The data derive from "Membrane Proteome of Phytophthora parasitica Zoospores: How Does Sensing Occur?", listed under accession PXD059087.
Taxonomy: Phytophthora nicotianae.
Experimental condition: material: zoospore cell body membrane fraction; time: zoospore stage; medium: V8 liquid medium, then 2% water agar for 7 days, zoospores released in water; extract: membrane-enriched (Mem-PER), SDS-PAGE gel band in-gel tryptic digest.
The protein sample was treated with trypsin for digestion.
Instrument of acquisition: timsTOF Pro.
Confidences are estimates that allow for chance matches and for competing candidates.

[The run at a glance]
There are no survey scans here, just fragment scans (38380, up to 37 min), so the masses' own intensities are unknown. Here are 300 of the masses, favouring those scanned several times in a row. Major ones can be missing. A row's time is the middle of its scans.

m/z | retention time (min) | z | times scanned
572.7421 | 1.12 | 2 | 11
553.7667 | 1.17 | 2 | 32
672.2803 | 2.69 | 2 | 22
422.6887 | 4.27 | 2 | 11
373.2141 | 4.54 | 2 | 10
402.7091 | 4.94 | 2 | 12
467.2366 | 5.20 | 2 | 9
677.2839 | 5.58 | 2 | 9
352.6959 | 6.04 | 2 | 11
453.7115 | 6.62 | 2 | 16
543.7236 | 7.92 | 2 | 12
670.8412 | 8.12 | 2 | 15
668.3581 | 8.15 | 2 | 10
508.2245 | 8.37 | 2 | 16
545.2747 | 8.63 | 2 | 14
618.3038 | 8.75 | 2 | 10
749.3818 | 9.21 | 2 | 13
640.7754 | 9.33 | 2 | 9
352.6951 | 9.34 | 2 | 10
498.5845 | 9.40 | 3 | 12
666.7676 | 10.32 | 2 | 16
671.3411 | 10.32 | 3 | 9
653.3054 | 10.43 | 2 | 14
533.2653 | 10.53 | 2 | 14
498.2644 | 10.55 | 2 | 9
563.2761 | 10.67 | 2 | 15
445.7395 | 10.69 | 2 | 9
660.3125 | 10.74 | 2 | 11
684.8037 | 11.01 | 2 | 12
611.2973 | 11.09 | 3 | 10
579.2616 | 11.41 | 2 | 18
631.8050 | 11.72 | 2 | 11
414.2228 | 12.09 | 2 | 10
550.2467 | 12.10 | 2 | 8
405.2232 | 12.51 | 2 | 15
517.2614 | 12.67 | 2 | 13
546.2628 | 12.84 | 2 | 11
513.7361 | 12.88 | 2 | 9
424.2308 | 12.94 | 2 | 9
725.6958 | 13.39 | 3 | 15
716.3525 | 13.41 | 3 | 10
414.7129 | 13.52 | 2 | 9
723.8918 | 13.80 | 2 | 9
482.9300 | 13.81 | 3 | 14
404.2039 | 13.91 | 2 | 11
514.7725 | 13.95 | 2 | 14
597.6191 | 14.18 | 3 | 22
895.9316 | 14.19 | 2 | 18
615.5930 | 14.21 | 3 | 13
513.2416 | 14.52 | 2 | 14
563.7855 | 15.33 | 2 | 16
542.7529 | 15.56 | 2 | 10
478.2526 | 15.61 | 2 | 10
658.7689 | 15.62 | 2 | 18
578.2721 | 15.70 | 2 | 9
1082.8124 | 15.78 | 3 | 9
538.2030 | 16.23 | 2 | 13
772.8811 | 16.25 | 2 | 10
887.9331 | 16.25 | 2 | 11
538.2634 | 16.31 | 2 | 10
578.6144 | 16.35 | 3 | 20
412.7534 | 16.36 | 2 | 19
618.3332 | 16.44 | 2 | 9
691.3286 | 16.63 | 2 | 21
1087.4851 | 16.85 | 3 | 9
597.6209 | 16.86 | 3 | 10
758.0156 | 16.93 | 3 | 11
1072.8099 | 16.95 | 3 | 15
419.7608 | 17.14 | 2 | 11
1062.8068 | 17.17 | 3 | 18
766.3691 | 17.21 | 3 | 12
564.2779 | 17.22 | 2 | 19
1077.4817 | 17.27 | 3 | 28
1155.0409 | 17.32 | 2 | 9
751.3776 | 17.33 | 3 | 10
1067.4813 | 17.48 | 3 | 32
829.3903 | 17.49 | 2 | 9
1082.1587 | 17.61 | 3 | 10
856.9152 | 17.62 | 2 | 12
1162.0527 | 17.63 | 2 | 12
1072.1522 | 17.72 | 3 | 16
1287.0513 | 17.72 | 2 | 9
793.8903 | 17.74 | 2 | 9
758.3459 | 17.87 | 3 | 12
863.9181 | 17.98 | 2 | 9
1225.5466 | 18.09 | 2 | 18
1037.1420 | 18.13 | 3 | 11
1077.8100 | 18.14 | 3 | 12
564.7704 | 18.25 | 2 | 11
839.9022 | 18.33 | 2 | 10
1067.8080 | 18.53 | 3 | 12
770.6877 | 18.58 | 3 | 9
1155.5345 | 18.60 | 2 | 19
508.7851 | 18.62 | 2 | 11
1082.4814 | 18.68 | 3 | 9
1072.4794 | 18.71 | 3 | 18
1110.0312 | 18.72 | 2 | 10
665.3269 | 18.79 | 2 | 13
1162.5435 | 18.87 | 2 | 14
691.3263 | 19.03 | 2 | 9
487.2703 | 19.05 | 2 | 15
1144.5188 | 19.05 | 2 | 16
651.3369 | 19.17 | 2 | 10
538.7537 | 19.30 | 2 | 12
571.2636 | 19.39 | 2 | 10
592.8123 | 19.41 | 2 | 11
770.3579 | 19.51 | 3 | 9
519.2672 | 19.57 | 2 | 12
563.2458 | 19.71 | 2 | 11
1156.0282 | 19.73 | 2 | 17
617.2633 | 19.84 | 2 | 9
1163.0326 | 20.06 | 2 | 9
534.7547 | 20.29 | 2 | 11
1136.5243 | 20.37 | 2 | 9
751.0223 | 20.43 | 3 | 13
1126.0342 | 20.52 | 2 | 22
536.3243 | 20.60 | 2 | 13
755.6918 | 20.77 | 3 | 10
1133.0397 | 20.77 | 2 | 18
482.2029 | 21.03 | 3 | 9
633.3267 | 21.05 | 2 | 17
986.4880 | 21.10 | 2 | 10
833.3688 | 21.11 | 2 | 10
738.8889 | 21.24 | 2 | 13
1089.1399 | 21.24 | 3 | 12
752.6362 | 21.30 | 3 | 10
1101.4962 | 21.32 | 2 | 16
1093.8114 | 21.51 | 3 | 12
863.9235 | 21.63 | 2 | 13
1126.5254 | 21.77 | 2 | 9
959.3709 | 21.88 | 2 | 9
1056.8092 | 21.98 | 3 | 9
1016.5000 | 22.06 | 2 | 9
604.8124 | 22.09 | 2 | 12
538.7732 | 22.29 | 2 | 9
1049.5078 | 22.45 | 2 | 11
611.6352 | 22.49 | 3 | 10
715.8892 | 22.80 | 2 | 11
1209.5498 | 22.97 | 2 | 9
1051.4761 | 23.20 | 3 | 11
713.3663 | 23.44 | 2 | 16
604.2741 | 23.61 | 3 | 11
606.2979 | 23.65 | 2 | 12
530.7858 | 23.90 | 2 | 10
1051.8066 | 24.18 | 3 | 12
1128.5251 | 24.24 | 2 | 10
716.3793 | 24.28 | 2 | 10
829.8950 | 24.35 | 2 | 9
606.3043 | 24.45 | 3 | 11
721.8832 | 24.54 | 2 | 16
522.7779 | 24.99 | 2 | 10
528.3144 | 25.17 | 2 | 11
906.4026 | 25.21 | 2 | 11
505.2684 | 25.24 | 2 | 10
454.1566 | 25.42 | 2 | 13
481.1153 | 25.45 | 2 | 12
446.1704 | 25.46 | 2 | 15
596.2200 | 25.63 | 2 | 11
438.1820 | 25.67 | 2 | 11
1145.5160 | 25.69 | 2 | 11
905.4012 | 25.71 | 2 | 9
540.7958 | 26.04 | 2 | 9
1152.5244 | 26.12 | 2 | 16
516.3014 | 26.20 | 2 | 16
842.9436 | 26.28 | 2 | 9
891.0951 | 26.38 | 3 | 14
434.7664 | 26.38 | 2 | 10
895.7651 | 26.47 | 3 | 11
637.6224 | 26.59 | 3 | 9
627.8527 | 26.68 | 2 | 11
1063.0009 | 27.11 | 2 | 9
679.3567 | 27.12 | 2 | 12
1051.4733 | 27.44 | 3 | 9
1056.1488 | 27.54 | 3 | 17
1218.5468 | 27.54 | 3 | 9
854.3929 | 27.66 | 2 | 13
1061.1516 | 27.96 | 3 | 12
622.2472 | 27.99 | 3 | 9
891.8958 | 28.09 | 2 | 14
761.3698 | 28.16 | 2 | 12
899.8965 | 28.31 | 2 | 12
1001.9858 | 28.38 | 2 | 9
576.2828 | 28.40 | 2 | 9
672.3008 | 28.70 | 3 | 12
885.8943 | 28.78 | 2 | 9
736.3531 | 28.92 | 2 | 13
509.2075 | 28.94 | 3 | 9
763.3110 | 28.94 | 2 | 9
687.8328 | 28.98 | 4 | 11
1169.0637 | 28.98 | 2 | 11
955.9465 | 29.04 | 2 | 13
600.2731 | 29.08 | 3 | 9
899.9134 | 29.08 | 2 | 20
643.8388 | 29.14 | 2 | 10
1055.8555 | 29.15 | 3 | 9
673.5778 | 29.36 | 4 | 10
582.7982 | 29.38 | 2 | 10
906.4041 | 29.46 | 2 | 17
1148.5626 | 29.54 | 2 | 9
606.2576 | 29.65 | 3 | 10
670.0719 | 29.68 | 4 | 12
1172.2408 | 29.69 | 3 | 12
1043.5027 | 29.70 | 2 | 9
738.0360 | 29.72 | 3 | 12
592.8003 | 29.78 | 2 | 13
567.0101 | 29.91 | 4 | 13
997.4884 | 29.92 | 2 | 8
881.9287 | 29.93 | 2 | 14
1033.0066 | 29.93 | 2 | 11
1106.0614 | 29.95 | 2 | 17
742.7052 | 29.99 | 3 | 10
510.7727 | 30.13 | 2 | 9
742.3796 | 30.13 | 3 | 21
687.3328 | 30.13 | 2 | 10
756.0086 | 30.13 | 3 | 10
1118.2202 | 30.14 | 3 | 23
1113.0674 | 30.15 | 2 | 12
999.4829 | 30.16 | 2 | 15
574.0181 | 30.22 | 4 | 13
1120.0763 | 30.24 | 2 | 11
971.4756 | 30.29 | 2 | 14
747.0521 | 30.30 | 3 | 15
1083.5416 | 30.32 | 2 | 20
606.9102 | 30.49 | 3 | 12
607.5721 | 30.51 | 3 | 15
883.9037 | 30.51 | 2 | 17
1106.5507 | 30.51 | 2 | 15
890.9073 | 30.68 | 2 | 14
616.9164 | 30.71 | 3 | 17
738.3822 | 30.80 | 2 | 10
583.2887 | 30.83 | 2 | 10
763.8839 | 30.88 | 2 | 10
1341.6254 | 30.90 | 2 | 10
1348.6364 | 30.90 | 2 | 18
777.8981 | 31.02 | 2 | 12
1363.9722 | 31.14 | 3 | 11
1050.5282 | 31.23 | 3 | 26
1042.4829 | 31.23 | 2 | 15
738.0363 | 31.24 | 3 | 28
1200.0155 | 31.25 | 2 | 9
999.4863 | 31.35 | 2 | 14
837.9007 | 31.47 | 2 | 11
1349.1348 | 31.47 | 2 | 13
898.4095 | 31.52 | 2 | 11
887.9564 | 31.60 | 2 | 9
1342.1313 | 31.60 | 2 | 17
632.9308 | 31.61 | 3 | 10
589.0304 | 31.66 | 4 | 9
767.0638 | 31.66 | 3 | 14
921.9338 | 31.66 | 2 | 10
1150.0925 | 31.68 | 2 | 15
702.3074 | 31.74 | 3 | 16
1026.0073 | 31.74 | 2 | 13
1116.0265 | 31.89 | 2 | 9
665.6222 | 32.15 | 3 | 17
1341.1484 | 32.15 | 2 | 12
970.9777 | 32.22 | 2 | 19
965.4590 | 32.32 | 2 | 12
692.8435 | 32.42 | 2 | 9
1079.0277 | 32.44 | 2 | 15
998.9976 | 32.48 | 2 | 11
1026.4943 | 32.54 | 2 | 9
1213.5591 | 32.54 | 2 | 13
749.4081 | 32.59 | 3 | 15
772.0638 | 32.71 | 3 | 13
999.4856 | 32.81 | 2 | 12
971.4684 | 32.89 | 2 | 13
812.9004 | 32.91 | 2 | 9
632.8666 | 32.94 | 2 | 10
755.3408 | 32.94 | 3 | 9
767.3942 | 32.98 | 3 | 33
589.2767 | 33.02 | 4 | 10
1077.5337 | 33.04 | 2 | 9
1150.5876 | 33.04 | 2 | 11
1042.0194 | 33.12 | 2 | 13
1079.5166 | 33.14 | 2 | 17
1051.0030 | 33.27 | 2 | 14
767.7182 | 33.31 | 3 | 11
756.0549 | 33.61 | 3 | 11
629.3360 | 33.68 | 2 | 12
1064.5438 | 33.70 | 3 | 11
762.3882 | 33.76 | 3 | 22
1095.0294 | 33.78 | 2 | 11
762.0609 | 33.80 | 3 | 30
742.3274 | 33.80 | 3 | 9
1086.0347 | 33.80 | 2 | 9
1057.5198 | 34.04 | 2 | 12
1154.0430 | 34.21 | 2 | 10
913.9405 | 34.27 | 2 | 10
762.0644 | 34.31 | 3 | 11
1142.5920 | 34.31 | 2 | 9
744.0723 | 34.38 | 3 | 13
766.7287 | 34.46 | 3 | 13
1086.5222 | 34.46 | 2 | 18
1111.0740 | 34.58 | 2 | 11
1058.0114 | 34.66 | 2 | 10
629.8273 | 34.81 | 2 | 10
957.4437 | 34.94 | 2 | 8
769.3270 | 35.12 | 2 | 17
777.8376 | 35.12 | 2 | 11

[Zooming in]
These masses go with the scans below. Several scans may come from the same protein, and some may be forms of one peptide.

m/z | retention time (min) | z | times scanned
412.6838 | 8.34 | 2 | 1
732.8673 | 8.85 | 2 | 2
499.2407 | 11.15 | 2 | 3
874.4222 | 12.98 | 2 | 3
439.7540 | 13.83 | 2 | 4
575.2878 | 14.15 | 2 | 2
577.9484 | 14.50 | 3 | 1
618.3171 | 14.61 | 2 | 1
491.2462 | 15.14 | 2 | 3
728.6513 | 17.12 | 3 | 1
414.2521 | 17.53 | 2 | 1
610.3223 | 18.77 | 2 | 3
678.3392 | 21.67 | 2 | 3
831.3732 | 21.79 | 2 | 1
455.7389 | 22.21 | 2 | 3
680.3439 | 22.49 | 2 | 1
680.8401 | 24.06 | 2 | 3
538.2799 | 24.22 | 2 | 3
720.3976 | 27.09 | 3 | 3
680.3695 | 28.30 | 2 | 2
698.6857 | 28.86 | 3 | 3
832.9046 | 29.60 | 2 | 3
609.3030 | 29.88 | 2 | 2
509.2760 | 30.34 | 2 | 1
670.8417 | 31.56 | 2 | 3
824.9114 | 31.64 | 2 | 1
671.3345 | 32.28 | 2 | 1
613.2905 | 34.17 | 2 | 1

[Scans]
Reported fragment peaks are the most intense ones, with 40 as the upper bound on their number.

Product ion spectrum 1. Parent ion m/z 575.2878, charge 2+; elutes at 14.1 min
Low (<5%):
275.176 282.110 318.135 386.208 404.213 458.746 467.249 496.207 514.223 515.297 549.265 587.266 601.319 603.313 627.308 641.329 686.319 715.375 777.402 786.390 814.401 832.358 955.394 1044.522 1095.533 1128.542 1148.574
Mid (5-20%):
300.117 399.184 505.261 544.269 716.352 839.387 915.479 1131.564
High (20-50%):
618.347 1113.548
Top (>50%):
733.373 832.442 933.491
Best candidate: DTTVDLTEQK (confidence 0.99)
Identified fragments: 275.176: y2; 404.213: y3; 505.261: y4; 618.347: y5; 733.373: y6; 832.442: y7; 933.491: y8; 467.249: y8 2+; 386.208: y3-H2O; 601.319: y5-NH3; 716.352: y6-NH3; 915.479: y8-H2O; 300.117: b3-H2O; 399.184: b4-H2O

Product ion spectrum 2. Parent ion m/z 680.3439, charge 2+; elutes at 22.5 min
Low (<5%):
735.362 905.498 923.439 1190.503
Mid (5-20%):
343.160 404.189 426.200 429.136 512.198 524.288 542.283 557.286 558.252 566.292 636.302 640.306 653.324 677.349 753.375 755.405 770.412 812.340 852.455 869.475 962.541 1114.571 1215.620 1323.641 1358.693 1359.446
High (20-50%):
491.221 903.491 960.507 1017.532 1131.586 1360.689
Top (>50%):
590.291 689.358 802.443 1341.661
Best candidate: DLNGGTLVVSGDGR (confidence 0.99)
Identified fragments: 404.189: y4; 491.221: y5; 590.291: y6; 689.358: y7; 802.443: y8; 903.491: y9; 960.507: y10; 1017.532: y11; 1131.586: y12; 566.292: y12 2+; 343.160: b3; 558.252: b6; 770.412: b8; 869.475: b9; 557.286: y12-H2O 2+; 653.324: b7-H2O; 753.375: b8-NH3; 852.455: b9-NH3

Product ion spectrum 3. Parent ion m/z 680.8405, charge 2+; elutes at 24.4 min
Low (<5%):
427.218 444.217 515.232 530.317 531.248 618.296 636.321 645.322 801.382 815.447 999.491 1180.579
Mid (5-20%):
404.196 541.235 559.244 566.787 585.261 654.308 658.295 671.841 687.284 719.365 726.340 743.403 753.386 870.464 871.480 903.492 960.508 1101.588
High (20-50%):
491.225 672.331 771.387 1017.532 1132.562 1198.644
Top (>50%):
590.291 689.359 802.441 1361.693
Relative to scan 2, the neutral mass is about 0.99 Da heavier. The peaks in common include scan 2's y4, y5, y6, y7, y8, y9, y10 and y11. Shifted by that mass, divided by the ion's charge: that scan's b6 to 559.244, b8 to 771.387, b9 to 870.464, y12 to 1132.562, y12 2+ to 566.787.
Best candidate: DLN[+0.9840]GGTLVVSGDGR (confidence 0.99)
Identified fragments: 404.196: y4; 491.225: y5; 590.291: y6; 689.359: y7; 802.441: y8; 903.492: y9; 960.508: y10; 1017.532: y11; 1132.562: y12; 566.787: y12 2+; 559.244: b6; 672.331: b7; 771.387: b8; 870.464: b9; 541.235: b6-H2O; 654.308: b7-H2O; 753.386: b8-H2O; 671.841: parent-H2O 2+

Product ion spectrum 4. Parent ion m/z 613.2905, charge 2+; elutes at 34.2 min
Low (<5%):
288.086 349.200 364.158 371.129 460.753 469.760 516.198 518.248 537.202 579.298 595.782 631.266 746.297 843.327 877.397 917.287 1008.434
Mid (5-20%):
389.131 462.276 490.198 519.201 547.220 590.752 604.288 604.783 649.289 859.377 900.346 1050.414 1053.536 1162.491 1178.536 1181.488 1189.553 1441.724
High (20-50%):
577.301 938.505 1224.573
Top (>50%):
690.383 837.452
Best candidate: GDDTFLDIMAK (confidence 0.99)
Identified fragments: 462.276: y4; 577.301: y5; 690.383: y6; 837.452: y7; 938.505: y8; 469.760: y8 2+; 1053.536: y9; 288.086: b3; 389.131: b4; 649.289: b6; 877.397: b8; 1008.434: b9; 460.753: y8-H2O 2+; 631.266: b6-H2O; 746.297: b7-H2O; 859.377: b8-H2O; 604.288: parent-H2O 2+; 604.783: parent-NH3 2+

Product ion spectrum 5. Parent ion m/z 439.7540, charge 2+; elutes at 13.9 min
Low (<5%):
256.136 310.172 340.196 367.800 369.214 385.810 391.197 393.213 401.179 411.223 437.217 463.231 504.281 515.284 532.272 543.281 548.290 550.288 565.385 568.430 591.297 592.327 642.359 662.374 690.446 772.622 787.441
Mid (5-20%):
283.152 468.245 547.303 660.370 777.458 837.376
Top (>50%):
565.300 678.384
Best candidate: TVLPGTYK (confidence 0.99)
Identified fragments: 310.172: y2; 411.223: y3; 468.245: y4; 565.300: y5; 283.152: y5 2+; 678.384: y6; 777.458: y7; 393.213: y3-H2O; 660.370: y6-H2O; 369.214: int. LPGT

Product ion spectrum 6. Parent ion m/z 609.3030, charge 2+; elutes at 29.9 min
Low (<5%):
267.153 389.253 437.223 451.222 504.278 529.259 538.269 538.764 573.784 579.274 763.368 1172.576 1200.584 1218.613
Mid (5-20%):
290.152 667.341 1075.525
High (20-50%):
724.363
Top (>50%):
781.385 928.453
Best candidate: AAFFGGYDTLR (confidence 0.99)
Identified fragments: 389.253: y3; 504.278: y4; 667.341: y5; 724.363: y6; 781.385: y7; 928.453: y8; 1075.525: y9; 538.269: y9 2+; 573.784: y10 2+; 290.152: b3; 437.223: b4; 763.368: y7-H2O; 529.259: y9-H2O 2+

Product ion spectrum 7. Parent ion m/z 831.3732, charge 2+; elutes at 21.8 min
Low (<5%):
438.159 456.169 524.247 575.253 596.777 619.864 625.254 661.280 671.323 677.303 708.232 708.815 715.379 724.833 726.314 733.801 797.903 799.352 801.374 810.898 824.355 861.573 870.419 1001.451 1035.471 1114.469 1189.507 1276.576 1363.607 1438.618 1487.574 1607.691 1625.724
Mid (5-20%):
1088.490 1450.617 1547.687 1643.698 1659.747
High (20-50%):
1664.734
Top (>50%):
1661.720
Best candidate: NPSSSTSMAQFDAYR (confidence 0.99)
Identified fragments: 524.247: y4; 671.323: y5; 870.419: y7; 1001.451: y8; 1088.490: y9; 1189.507: y10; 1276.576: y11; 1363.607: y12; 1450.617: y13; 1547.687: y14; 661.280: b7; 456.169: b5-NH3; 1661.720: parent

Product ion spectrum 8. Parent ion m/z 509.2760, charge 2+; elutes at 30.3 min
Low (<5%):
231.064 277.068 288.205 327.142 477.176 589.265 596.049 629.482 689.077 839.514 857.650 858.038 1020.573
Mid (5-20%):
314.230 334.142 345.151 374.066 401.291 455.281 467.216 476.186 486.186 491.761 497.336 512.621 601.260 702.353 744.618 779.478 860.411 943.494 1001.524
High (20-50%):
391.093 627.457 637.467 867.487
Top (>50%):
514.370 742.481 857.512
Best candidate: C[+57.0215]DDLILLR (confidence 0.99)
Identified fragments: 288.205: y2; 401.291: y3; 514.370: y4; 627.457: y5; 314.230: y5 2+; 742.481: y6; 857.512: y7; 391.093: b3; 497.336: y4-NH3; 839.514: y7-H2O; 231.064: int. DD

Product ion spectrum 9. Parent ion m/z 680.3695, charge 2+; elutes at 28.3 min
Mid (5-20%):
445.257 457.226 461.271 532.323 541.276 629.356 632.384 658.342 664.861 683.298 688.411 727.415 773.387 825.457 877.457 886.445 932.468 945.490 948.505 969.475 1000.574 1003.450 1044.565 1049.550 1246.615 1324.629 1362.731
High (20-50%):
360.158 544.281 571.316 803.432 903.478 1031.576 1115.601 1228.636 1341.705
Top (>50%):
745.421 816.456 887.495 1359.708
Best candidate: LMDLAAGGVAGGISK (confidence 0.99)
Identified fragments: 461.271: y5; 745.421: y9; 816.456: y10; 887.495: y11; 1000.574: y12; 1115.601: y13; 360.158: b3; 544.281: b5; 727.415: y9-H2O; 1228.636: y14-H2O

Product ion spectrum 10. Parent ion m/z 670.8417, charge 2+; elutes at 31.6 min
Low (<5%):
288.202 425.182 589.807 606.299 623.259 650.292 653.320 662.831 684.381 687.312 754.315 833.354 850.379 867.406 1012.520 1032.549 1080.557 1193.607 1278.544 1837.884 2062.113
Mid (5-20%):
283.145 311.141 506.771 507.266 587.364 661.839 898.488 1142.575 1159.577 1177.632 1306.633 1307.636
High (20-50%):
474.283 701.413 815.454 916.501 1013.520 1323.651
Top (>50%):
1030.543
Best candidate: YFNTNNLWIR (confidence 0.99)
Identified fragments: 288.202: y2; 474.283: y3; 587.364: y4; 701.413: y5; 815.454: y6; 916.501: y7; 1030.543: y8; 1177.632: y9; 311.141: b2; 425.182: b3; 754.315: b6; 867.406: b7; 684.381: y5-NH3; 898.488: y7-H2O; 1012.520: y8-H2O; 1013.520: y8-NH3; 506.771: y8-H2O 2+; 507.266: y8-NH3 2+; 850.379: b7-NH3; 283.145: a2; 661.839: parent-H2O 2+

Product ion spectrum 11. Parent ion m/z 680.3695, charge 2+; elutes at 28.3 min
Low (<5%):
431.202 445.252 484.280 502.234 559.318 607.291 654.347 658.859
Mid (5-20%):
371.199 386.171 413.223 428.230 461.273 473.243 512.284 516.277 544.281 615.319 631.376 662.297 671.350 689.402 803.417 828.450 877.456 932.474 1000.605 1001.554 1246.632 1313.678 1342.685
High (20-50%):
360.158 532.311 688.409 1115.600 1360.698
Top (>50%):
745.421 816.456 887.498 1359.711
The same precursor as scan 9 and at about the same time. Recurring here: that scan's b3, b5, y5, y9, y10, y11 and y13.
Best candidate: LMDLAAGGVAGGISK (confidence 0.99)
Identified fragments: 461.273: y5; 532.311: y6; 631.376: y7; 688.409: y8; 745.421: y9; 816.456: y10; 887.498: y11; 1115.600: y13; 1246.632: y14; 360.158: b3; 473.243: b4; 544.281: b5; 615.319: b6; 445.252: a4

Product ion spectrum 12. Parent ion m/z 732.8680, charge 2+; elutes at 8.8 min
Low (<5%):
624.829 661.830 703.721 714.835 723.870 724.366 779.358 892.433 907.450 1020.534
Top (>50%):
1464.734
Best candidate: AASSQIKPEDQYK (confidence 0.90)
Identified fragments: 779.358: y6; 907.450: y7; 1020.534: y8; 661.830: y11 2+; 723.870: parent-H2O 2+; 724.366: parent-NH3 2+; 1464.734: parent

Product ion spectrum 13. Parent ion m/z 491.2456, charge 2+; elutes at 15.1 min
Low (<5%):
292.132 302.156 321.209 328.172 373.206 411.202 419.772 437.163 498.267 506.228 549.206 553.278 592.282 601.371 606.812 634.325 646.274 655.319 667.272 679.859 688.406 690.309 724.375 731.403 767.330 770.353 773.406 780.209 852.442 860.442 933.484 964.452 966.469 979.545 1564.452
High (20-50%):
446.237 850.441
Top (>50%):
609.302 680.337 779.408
Best candidate: MAVAYGVDR (confidence 0.99)
Identified fragments: 446.237: y4; 609.302: y5; 680.337: y6; 779.408: y7; 850.441: y8; 302.156: b3; 592.282: y5-NH3; 292.132: int. AYG

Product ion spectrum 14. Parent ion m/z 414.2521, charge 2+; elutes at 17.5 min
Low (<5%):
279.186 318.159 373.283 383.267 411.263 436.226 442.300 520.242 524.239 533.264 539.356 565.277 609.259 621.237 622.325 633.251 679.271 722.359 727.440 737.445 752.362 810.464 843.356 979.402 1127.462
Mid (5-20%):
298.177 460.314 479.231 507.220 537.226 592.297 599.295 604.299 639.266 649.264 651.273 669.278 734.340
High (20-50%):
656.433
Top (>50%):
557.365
Best candidate: GNVPSLIK (confidence 0.85)
Identified fragments: 373.283: y3; 460.314: y4; 557.365: y5; 279.186: y5 2+; 656.433: y6; 442.300: y4-H2O; 539.356: y5-H2O; 298.177: int. PSL; 411.263: int. PSLI

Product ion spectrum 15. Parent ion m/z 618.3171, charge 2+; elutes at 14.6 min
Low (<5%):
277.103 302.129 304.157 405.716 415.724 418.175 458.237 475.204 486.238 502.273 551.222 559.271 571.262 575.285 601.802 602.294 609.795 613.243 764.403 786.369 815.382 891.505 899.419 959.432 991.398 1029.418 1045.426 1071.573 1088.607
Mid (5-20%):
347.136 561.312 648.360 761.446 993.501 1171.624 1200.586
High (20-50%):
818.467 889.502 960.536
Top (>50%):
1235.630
Best candidate: M[+15.9949]QAAGLSTEAIK (confidence 0.99)
Identified fragments: 648.360: y6; 761.446: y7; 818.467: y8; 889.502: y9; 960.536: y10; 1088.607: y11; 347.136: b3; 418.175: b4; 475.204: b5; 1071.573: y11-NH3; 571.262: b6-NH3; 959.432: b10-NH3; 609.795: parent-NH3 2+; 1235.630: parent

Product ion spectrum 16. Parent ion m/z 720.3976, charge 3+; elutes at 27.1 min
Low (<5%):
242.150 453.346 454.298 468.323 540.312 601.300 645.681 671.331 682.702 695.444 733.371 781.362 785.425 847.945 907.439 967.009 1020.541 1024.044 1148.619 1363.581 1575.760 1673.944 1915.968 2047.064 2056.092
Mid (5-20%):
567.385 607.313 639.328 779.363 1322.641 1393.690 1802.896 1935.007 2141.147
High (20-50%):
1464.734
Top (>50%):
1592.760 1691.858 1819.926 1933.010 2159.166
Compared with scan 12, this peptide measures about 694.45 Da heavier. Shared peaks include scan 12's y6, y7 and y8.
Best candidate: LLLQVQAASSQIKPEDQYK (confidence 0.99)
Identified fragments: 779.363: y6; 907.439: y7; 1020.541: y8; 1322.641: y11; 1393.690: y12; 1464.734: y13; 1592.760: y14; 1691.858: y15; 1819.926: y16; 607.313: y16 3+; 1933.010: y17; 967.009: y17 2+; 682.702: y18 3+; 468.323: b4; 567.385: b5; 695.444: b6; 1575.760: y14-NH3; 1802.896: y16-NH3; 1915.968: y17-NH3; 2159.166: parent; 242.150: int. LQ

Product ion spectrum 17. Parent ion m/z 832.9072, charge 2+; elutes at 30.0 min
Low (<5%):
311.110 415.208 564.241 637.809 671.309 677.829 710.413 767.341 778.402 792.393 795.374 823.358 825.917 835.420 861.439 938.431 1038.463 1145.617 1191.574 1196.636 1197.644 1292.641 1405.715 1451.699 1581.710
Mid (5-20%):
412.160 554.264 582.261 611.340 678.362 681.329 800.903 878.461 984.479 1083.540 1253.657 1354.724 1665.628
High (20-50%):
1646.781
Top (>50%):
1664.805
Best candidate: M[+15.9949]YTGLVNC[+57.0215]VSTIYK (confidence 0.99)
Identified fragments: 611.340: y5; 710.413: y6; 984.479: y8; 1083.540: y9; 1196.636: y10; 1253.657: y11; 1354.724: y12; 311.110: b2; 412.160: b3; 582.261: b5; 681.329: b6; 795.374: b7; 564.241: b5-H2O; 554.264: a5; 800.903: parent-CH4SO 2+; 1664.805: parent

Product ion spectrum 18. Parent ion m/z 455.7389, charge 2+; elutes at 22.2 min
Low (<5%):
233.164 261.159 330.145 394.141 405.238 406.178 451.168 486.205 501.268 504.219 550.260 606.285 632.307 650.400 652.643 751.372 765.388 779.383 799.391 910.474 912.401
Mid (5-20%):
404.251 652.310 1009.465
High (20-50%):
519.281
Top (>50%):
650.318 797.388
Best candidate: LFMDGVTK (confidence 0.98)
Identified fragments: 404.251: y4; 519.281: y5; 650.318: y6; 797.388: y7; 261.159: b2; 501.268: y5-H2O; 632.307: y6-H2O; 779.383: y7-H2O; 233.164: a2; 910.474: parent; 394.141: int. FMD; 451.168: int. FMDG

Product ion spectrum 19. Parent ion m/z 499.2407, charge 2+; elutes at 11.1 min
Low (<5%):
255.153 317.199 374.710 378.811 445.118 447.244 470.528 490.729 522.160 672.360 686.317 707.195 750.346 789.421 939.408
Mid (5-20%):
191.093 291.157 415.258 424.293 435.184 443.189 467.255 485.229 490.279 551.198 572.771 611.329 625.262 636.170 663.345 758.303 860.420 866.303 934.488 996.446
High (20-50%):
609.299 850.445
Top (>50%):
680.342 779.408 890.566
Compared with scan 13, the neutral mass is about 15.99 Da heavier. The peaks in common include scan 13's y5, y6, y7 and y8.
Best candidate: M[+15.9949]AVAYGVDR (confidence 0.98)
Identified fragments: 609.299: y5; 680.342: y6; 779.408: y7; 850.445: y8; 490.729: parent-NH3 2+; 435.184: int. YGVD

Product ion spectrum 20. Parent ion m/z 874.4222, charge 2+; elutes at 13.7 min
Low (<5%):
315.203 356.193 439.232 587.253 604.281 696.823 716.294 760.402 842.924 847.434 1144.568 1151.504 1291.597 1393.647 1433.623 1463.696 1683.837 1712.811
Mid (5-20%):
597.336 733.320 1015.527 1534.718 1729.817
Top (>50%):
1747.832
Best candidate: VNAATM[+15.9949]EPASYPANPAK (confidence 0.99)
Identified fragments: 315.203: y3; 597.336: y6; 760.402: y7; 847.434: y8; 1015.527: y10; 1144.568: y11; 1291.597: y12; 696.823: y13 2+; 1463.696: y14; 1534.718: y15; 356.193: b4; 604.281: b6; 733.320: b7; 1151.504: b11; 1433.623: b14; 439.232: b5-H2O; 587.253: b6-NH3; 716.294: b7-NH3; 1747.832: parent

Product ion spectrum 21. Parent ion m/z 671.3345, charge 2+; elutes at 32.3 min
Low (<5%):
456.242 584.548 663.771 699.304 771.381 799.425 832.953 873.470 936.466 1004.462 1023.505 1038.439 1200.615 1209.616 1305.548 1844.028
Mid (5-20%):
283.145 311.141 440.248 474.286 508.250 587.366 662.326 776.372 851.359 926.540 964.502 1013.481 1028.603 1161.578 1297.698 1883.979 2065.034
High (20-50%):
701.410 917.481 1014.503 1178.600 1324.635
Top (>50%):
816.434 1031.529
Relative to scan 10, the neutral mass is about 0.99 Da heavier. Recurring here: that scan's b2, y3, y4 and y5. Shifted by that mass: scan 10's y6 to 816.434, y7 to 917.481, y8 to 1031.529, y9 to 1178.600.
Best candidate: YFNTN[+0.9840]NLWIR (confidence 0.99)
Identified fragments: 474.286: y3; 587.366: y4; 701.410: y5; 816.434: y6; 917.481: y7; 1031.529: y8; 1178.600: y9; 311.141: b2; 799.425: y6-NH3; 1014.503: y8-NH3; 1161.578: y9-NH3; 851.359: b7-NH3; 283.145: a2; 662.326: parent-H2O 2+

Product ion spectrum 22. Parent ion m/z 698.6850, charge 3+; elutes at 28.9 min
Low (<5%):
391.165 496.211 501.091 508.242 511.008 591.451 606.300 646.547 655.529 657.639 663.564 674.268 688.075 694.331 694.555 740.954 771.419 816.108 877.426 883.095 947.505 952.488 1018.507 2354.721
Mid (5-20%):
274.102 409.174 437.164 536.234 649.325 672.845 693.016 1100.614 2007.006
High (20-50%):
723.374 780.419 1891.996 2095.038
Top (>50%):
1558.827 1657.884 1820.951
Best candidate: SDAYVITEDYRPVIAPER (confidence 0.90)
Identified fragments: 1100.614: y9; 672.845: y11 2+; 723.374: y12 2+; 1558.827: y13; 1657.884: y14; 1820.951: y15; 1891.996: y16; 2007.006: y17; 274.102: b3; 437.164: b4; 536.234: b5; 649.325: b6; 508.242: a5; 693.016: parent-NH3 3+

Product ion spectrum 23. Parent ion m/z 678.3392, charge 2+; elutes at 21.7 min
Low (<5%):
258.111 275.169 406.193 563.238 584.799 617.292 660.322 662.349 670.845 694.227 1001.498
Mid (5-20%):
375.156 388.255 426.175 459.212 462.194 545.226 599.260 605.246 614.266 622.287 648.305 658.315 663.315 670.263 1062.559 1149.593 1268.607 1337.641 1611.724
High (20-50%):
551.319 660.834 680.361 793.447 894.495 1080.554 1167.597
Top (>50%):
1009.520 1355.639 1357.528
Best candidate: STSADTLEYLQK (confidence 0.99)
Identified fragments: 275.169: y2; 388.255: y3; 551.319: y4; 680.361: y5; 793.447: y6; 894.495: y7; 1009.520: y8; 1080.554: y9; 1167.597: y10; 563.238: b6; 662.349: y5-H2O; 1062.559: y9-H2O; 1149.593: y10-H2O; 258.111: b3-H2O; 545.226: b6-H2O; 459.212: int. DTLE

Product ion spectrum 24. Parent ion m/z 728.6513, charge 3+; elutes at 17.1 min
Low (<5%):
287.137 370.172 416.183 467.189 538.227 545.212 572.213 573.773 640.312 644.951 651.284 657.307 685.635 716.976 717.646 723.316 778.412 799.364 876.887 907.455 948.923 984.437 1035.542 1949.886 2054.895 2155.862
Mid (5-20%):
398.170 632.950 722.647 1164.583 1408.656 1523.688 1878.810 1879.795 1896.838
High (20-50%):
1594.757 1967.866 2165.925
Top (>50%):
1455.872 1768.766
Best candidate: ESAQC[+71.0371]ADEDEKEFQNIEK (confidence 0.75)
Identified fragments: 778.412: y6; 907.455: y7; 1035.542: y8; 1164.583: y9; 640.312: y10 2+; 1408.656: y11; 1523.688: y12; 1768.766: y14; 1896.838: y15; 948.923: y15 2+; 632.950: y15 3+; 1967.866: y16; 984.437: y16 2+; 2054.895: y17; 685.635: y17 3+; 416.183: b4; 1878.810: y15-H2O; 1879.795: y15-NH3; 1949.886: y16-H2O; 398.170: b4-H2O; 572.213: b5-H2O; 722.647: parent-H2O 3+; 287.137: int. SAQ

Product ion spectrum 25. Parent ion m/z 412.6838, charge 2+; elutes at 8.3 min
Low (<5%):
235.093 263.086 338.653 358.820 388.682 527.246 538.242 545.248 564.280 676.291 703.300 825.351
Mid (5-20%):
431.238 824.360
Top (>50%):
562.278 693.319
Best candidate: MMMQAGR (confidence 0.98)
Identified fragments: 431.238: y4; 562.278: y5; 693.319: y6; 263.086: b2; 545.248: y5-NH3; 676.291: y6-NH3; 338.653: y6-NH3 2+; 235.093: a2; 824.360: parent

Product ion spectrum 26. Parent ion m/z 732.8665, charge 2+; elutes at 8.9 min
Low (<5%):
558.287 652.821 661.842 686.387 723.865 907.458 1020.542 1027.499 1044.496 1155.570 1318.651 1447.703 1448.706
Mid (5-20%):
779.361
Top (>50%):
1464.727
The same precursor as scan 12 and at about the same time. Recurring here: scan 12's y6, y7, y8 and y11 2+.
Best candidate: AASSQIKPEDQYK (confidence 0.99)
Identified fragments: 779.361: y6; 907.458: y7; 1020.542: y8; 661.842: y11 2+; 558.287: b6; 686.387: b7; 1155.570: b11; 723.865: parent-H2O 2+

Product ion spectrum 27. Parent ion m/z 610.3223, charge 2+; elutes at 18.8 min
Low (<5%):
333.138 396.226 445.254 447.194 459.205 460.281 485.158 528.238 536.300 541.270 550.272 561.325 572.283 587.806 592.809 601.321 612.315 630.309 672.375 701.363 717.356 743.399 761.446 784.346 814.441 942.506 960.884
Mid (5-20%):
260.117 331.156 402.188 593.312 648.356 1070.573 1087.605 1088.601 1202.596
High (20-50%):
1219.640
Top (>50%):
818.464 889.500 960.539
Compared with scan 15, the neutral mass is about 15.99 Da lighter. Shared peaks include that scan's y6, y7, y8, y9, y10 and y11. Shifted by that mass: that scan's b4 to 402.188, b5 to 459.205.
Best candidate: MQAAGLSTEAIK (confidence 0.99)
Identified fragments: 460.281: y4; 561.325: y5; 648.356: y6; 761.446: y7; 818.464: y8; 889.500: y9; 445.254: y9 2+; 960.539: y10; 1088.601: y11; 402.188: b4; 459.205: b5; 572.283: b6; 1070.573: y11-H2O; 601.321: parent-H2O 2+; 1219.640: parent

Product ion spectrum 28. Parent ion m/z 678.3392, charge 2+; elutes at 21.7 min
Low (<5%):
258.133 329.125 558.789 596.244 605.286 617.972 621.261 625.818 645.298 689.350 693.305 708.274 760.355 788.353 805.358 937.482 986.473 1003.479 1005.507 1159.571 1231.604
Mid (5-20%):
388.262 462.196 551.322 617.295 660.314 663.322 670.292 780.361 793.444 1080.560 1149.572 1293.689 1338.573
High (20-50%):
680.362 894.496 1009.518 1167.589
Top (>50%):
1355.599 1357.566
Same precursor as scan 23 and at about the same time. The peaks in common include that scan's y3, y4, y5, y6, y7, y8, y9 and y10.
Best candidate: STSADTLEYLQK (confidence 0.99)
Identified fragments: 388.262: y3; 551.322: y4; 680.362: y5; 793.444: y6; 894.496: y7; 1009.518: y8; 1080.560: y9; 1167.589: y10; 805.358: b8; 1149.572: y10-H2O; 625.818: y11-H2O 2+

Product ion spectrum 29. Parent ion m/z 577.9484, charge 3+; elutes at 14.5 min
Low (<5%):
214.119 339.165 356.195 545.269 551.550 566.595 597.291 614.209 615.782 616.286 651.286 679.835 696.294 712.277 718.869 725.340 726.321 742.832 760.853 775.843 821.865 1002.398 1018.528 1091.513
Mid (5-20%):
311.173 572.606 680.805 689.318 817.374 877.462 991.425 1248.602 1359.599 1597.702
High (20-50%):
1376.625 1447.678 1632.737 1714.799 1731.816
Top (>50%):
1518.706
Best candidate: unassigned

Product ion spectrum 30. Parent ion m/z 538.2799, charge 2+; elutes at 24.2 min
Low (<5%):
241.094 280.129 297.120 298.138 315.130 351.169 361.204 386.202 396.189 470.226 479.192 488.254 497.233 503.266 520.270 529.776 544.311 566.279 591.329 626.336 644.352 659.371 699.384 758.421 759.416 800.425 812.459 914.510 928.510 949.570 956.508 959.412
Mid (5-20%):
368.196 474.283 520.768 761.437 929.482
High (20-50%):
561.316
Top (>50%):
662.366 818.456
Best candidate: EQGVTSLWR (confidence 0.99)
Identified fragments: 361.204: y2; 474.283: y3; 561.316: y4; 662.366: y5; 761.437: y6; 818.456: y7; 315.130: b3; 644.352: y5-H2O; 928.510: y8-H2O; 929.482: y8-NH3; 297.120: b3-H2O; 396.189: b4-H2O; 497.233: b5-H2O; 529.776: parent-NH3 2+; 488.254: int. TSLW

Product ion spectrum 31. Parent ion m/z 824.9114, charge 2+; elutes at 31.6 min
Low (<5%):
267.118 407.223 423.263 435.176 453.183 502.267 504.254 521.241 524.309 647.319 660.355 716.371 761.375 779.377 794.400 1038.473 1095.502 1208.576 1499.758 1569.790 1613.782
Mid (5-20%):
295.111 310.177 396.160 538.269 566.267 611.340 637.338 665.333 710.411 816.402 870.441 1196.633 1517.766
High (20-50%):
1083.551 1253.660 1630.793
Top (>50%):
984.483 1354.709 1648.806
Against scan 17, this peptide measures about 15.99 Da lighter. Shared peaks include scan 17's y5, y6, y8, y9, y10, y11 and y12. Moved by the same mass: that scan's b2 to 295.111, b3 to 396.160, b5 to 566.267, b6 to 665.333, b7 to 779.377.
Best candidate: MYTGLVNC[+57.0215]VSTIYK (confidence 0.99)
Identified fragments: 310.177: y2; 423.263: y3; 524.309: y4; 611.340: y5; 710.411: y6; 870.441: y7; 984.483: y8; 1083.551: y9; 1196.633: y10; 1253.660: y11; 1354.709: y12; 1517.766: y13; 295.111: b2; 396.160: b3; 453.183: b4; 566.267: b5; 665.333: b6; 779.377: b7; 1038.473: b9; 1499.758: y13-H2O; 435.176: b4-H2O; 647.319: b6-H2O; 761.375: b7-H2O; 267.118: a2; 538.269: a5; 637.338: a6; 816.402: parent-NH3 2+; 1648.806: parent

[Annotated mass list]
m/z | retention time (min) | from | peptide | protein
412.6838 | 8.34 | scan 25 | MMMQAGR | ADP/ATP translocase (W2IDF1)
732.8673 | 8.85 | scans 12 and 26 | AASSQIKPEDQYK | ADP/ATP translocase (W2IDF1)
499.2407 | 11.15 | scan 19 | M[+15.9949]AVAYGVDR | Uncharacterized protein (W2MGI8)
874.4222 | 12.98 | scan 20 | VNAATM[+15.9949]EPASYPANPAK | Uncharacterized protein (W2MGI8)
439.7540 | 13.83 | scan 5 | TVLPGTYK | Uncharacterized protein (W2MGI8)
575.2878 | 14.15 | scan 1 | DTTVDLTEQK | Uncharacterized protein (W2MGI8)
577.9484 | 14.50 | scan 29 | not assigned | -
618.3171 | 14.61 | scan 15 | M[+15.9949]QAAGLSTEAIK | Uncharacterized protein (W2MGI8)
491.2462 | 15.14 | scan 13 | MAVAYGVDR | Uncharacterized protein (W2MGI8)
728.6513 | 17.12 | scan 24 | ESAQC[+71.0371]ADEDEKEFQNIEK (uncertain) | Uncharacterized protein (W2MGI8), if the peptide is right
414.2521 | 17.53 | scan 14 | GNVPSLIK | Uncharacterized protein (W2MGI8)
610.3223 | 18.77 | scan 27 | MQAAGLSTEAIK | Uncharacterized protein (W2MGI8)
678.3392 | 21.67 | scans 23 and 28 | STSADTLEYLQK | Uncharacterized protein (W2MGI8)
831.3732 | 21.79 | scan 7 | NPSSSTSMAQFDAYR | Uncharacterized protein (W2MGI8)
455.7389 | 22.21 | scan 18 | LFMDGVTK | ADP/ATP translocase (W2IDF1)
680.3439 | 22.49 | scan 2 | DLNGGTLVVSGDGR | Uncharacterized protein (W2MGI8)
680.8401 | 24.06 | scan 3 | DLN[+0.9840]GGTLVVSGDGR | Uncharacterized protein (W2MGI8)
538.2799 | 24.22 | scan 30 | EQGVTSLWR | ADP/ATP translocase (W2IDF1)
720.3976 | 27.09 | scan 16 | LLLQVQAASSQIKPEDQYK | ADP/ATP translocase (W2IDF1)
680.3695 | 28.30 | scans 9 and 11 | LMDLAAGGVAGGISK | ADP/ATP translocase (W2IDF1)
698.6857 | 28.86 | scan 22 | SDAYVITEDYRPVIAPER | Uncharacterized protein (W2MGI8)
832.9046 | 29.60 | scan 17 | M[+15.9949]YTGLVNC[+57.0215]VSTIYK | ADP/ATP translocase (W2IDF1)
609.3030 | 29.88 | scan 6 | AAFFGGYDTLR | ADP/ATP translocase (W2IDF1)
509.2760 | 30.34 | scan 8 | C[+57.0215]DDLILLR | Uncharacterized protein (W2MGI8)
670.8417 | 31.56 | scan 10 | YFNTNNLWIR | Uncharacterized protein (W2MGI8)
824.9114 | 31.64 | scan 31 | MYTGLVNC[+57.0215]VSTIYK | ADP/ATP translocase (W2IDF1)
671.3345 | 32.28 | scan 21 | YFNTN[+0.9840]NLWIR | Uncharacterized protein (W2MGI8)
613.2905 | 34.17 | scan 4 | GDDTFLDIMAK | Uncharacterized protein (W2MGI8)

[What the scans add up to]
- Scans 1, 2, 3, 4, 5, 7, 8, 10, 13, 14, 15, 19, 20, 21, 22, 23, 27 and 28: 13 peptides of Uncharacterized protein (L914_17635, W2MGI8). These scans cover residues 28-42, 45-56, 134-144, 166-177, 197-213, 321-330, 399-424, 450-457, 490-507, 560-573 and 586-594 of its 1092 residues. Scan 24 may belong here too.
- Scans 6, 9, 11, 12, 16, 17, 18, 25, 26, 30 and 31: 8 peptides of ADP/ATP translocase (AM587_10010352, W2IDF1). These scans cover residues 23-37, 48-66, 78-86, 112-119, 165-178, 201-211 and 251-257 of its 310 residues.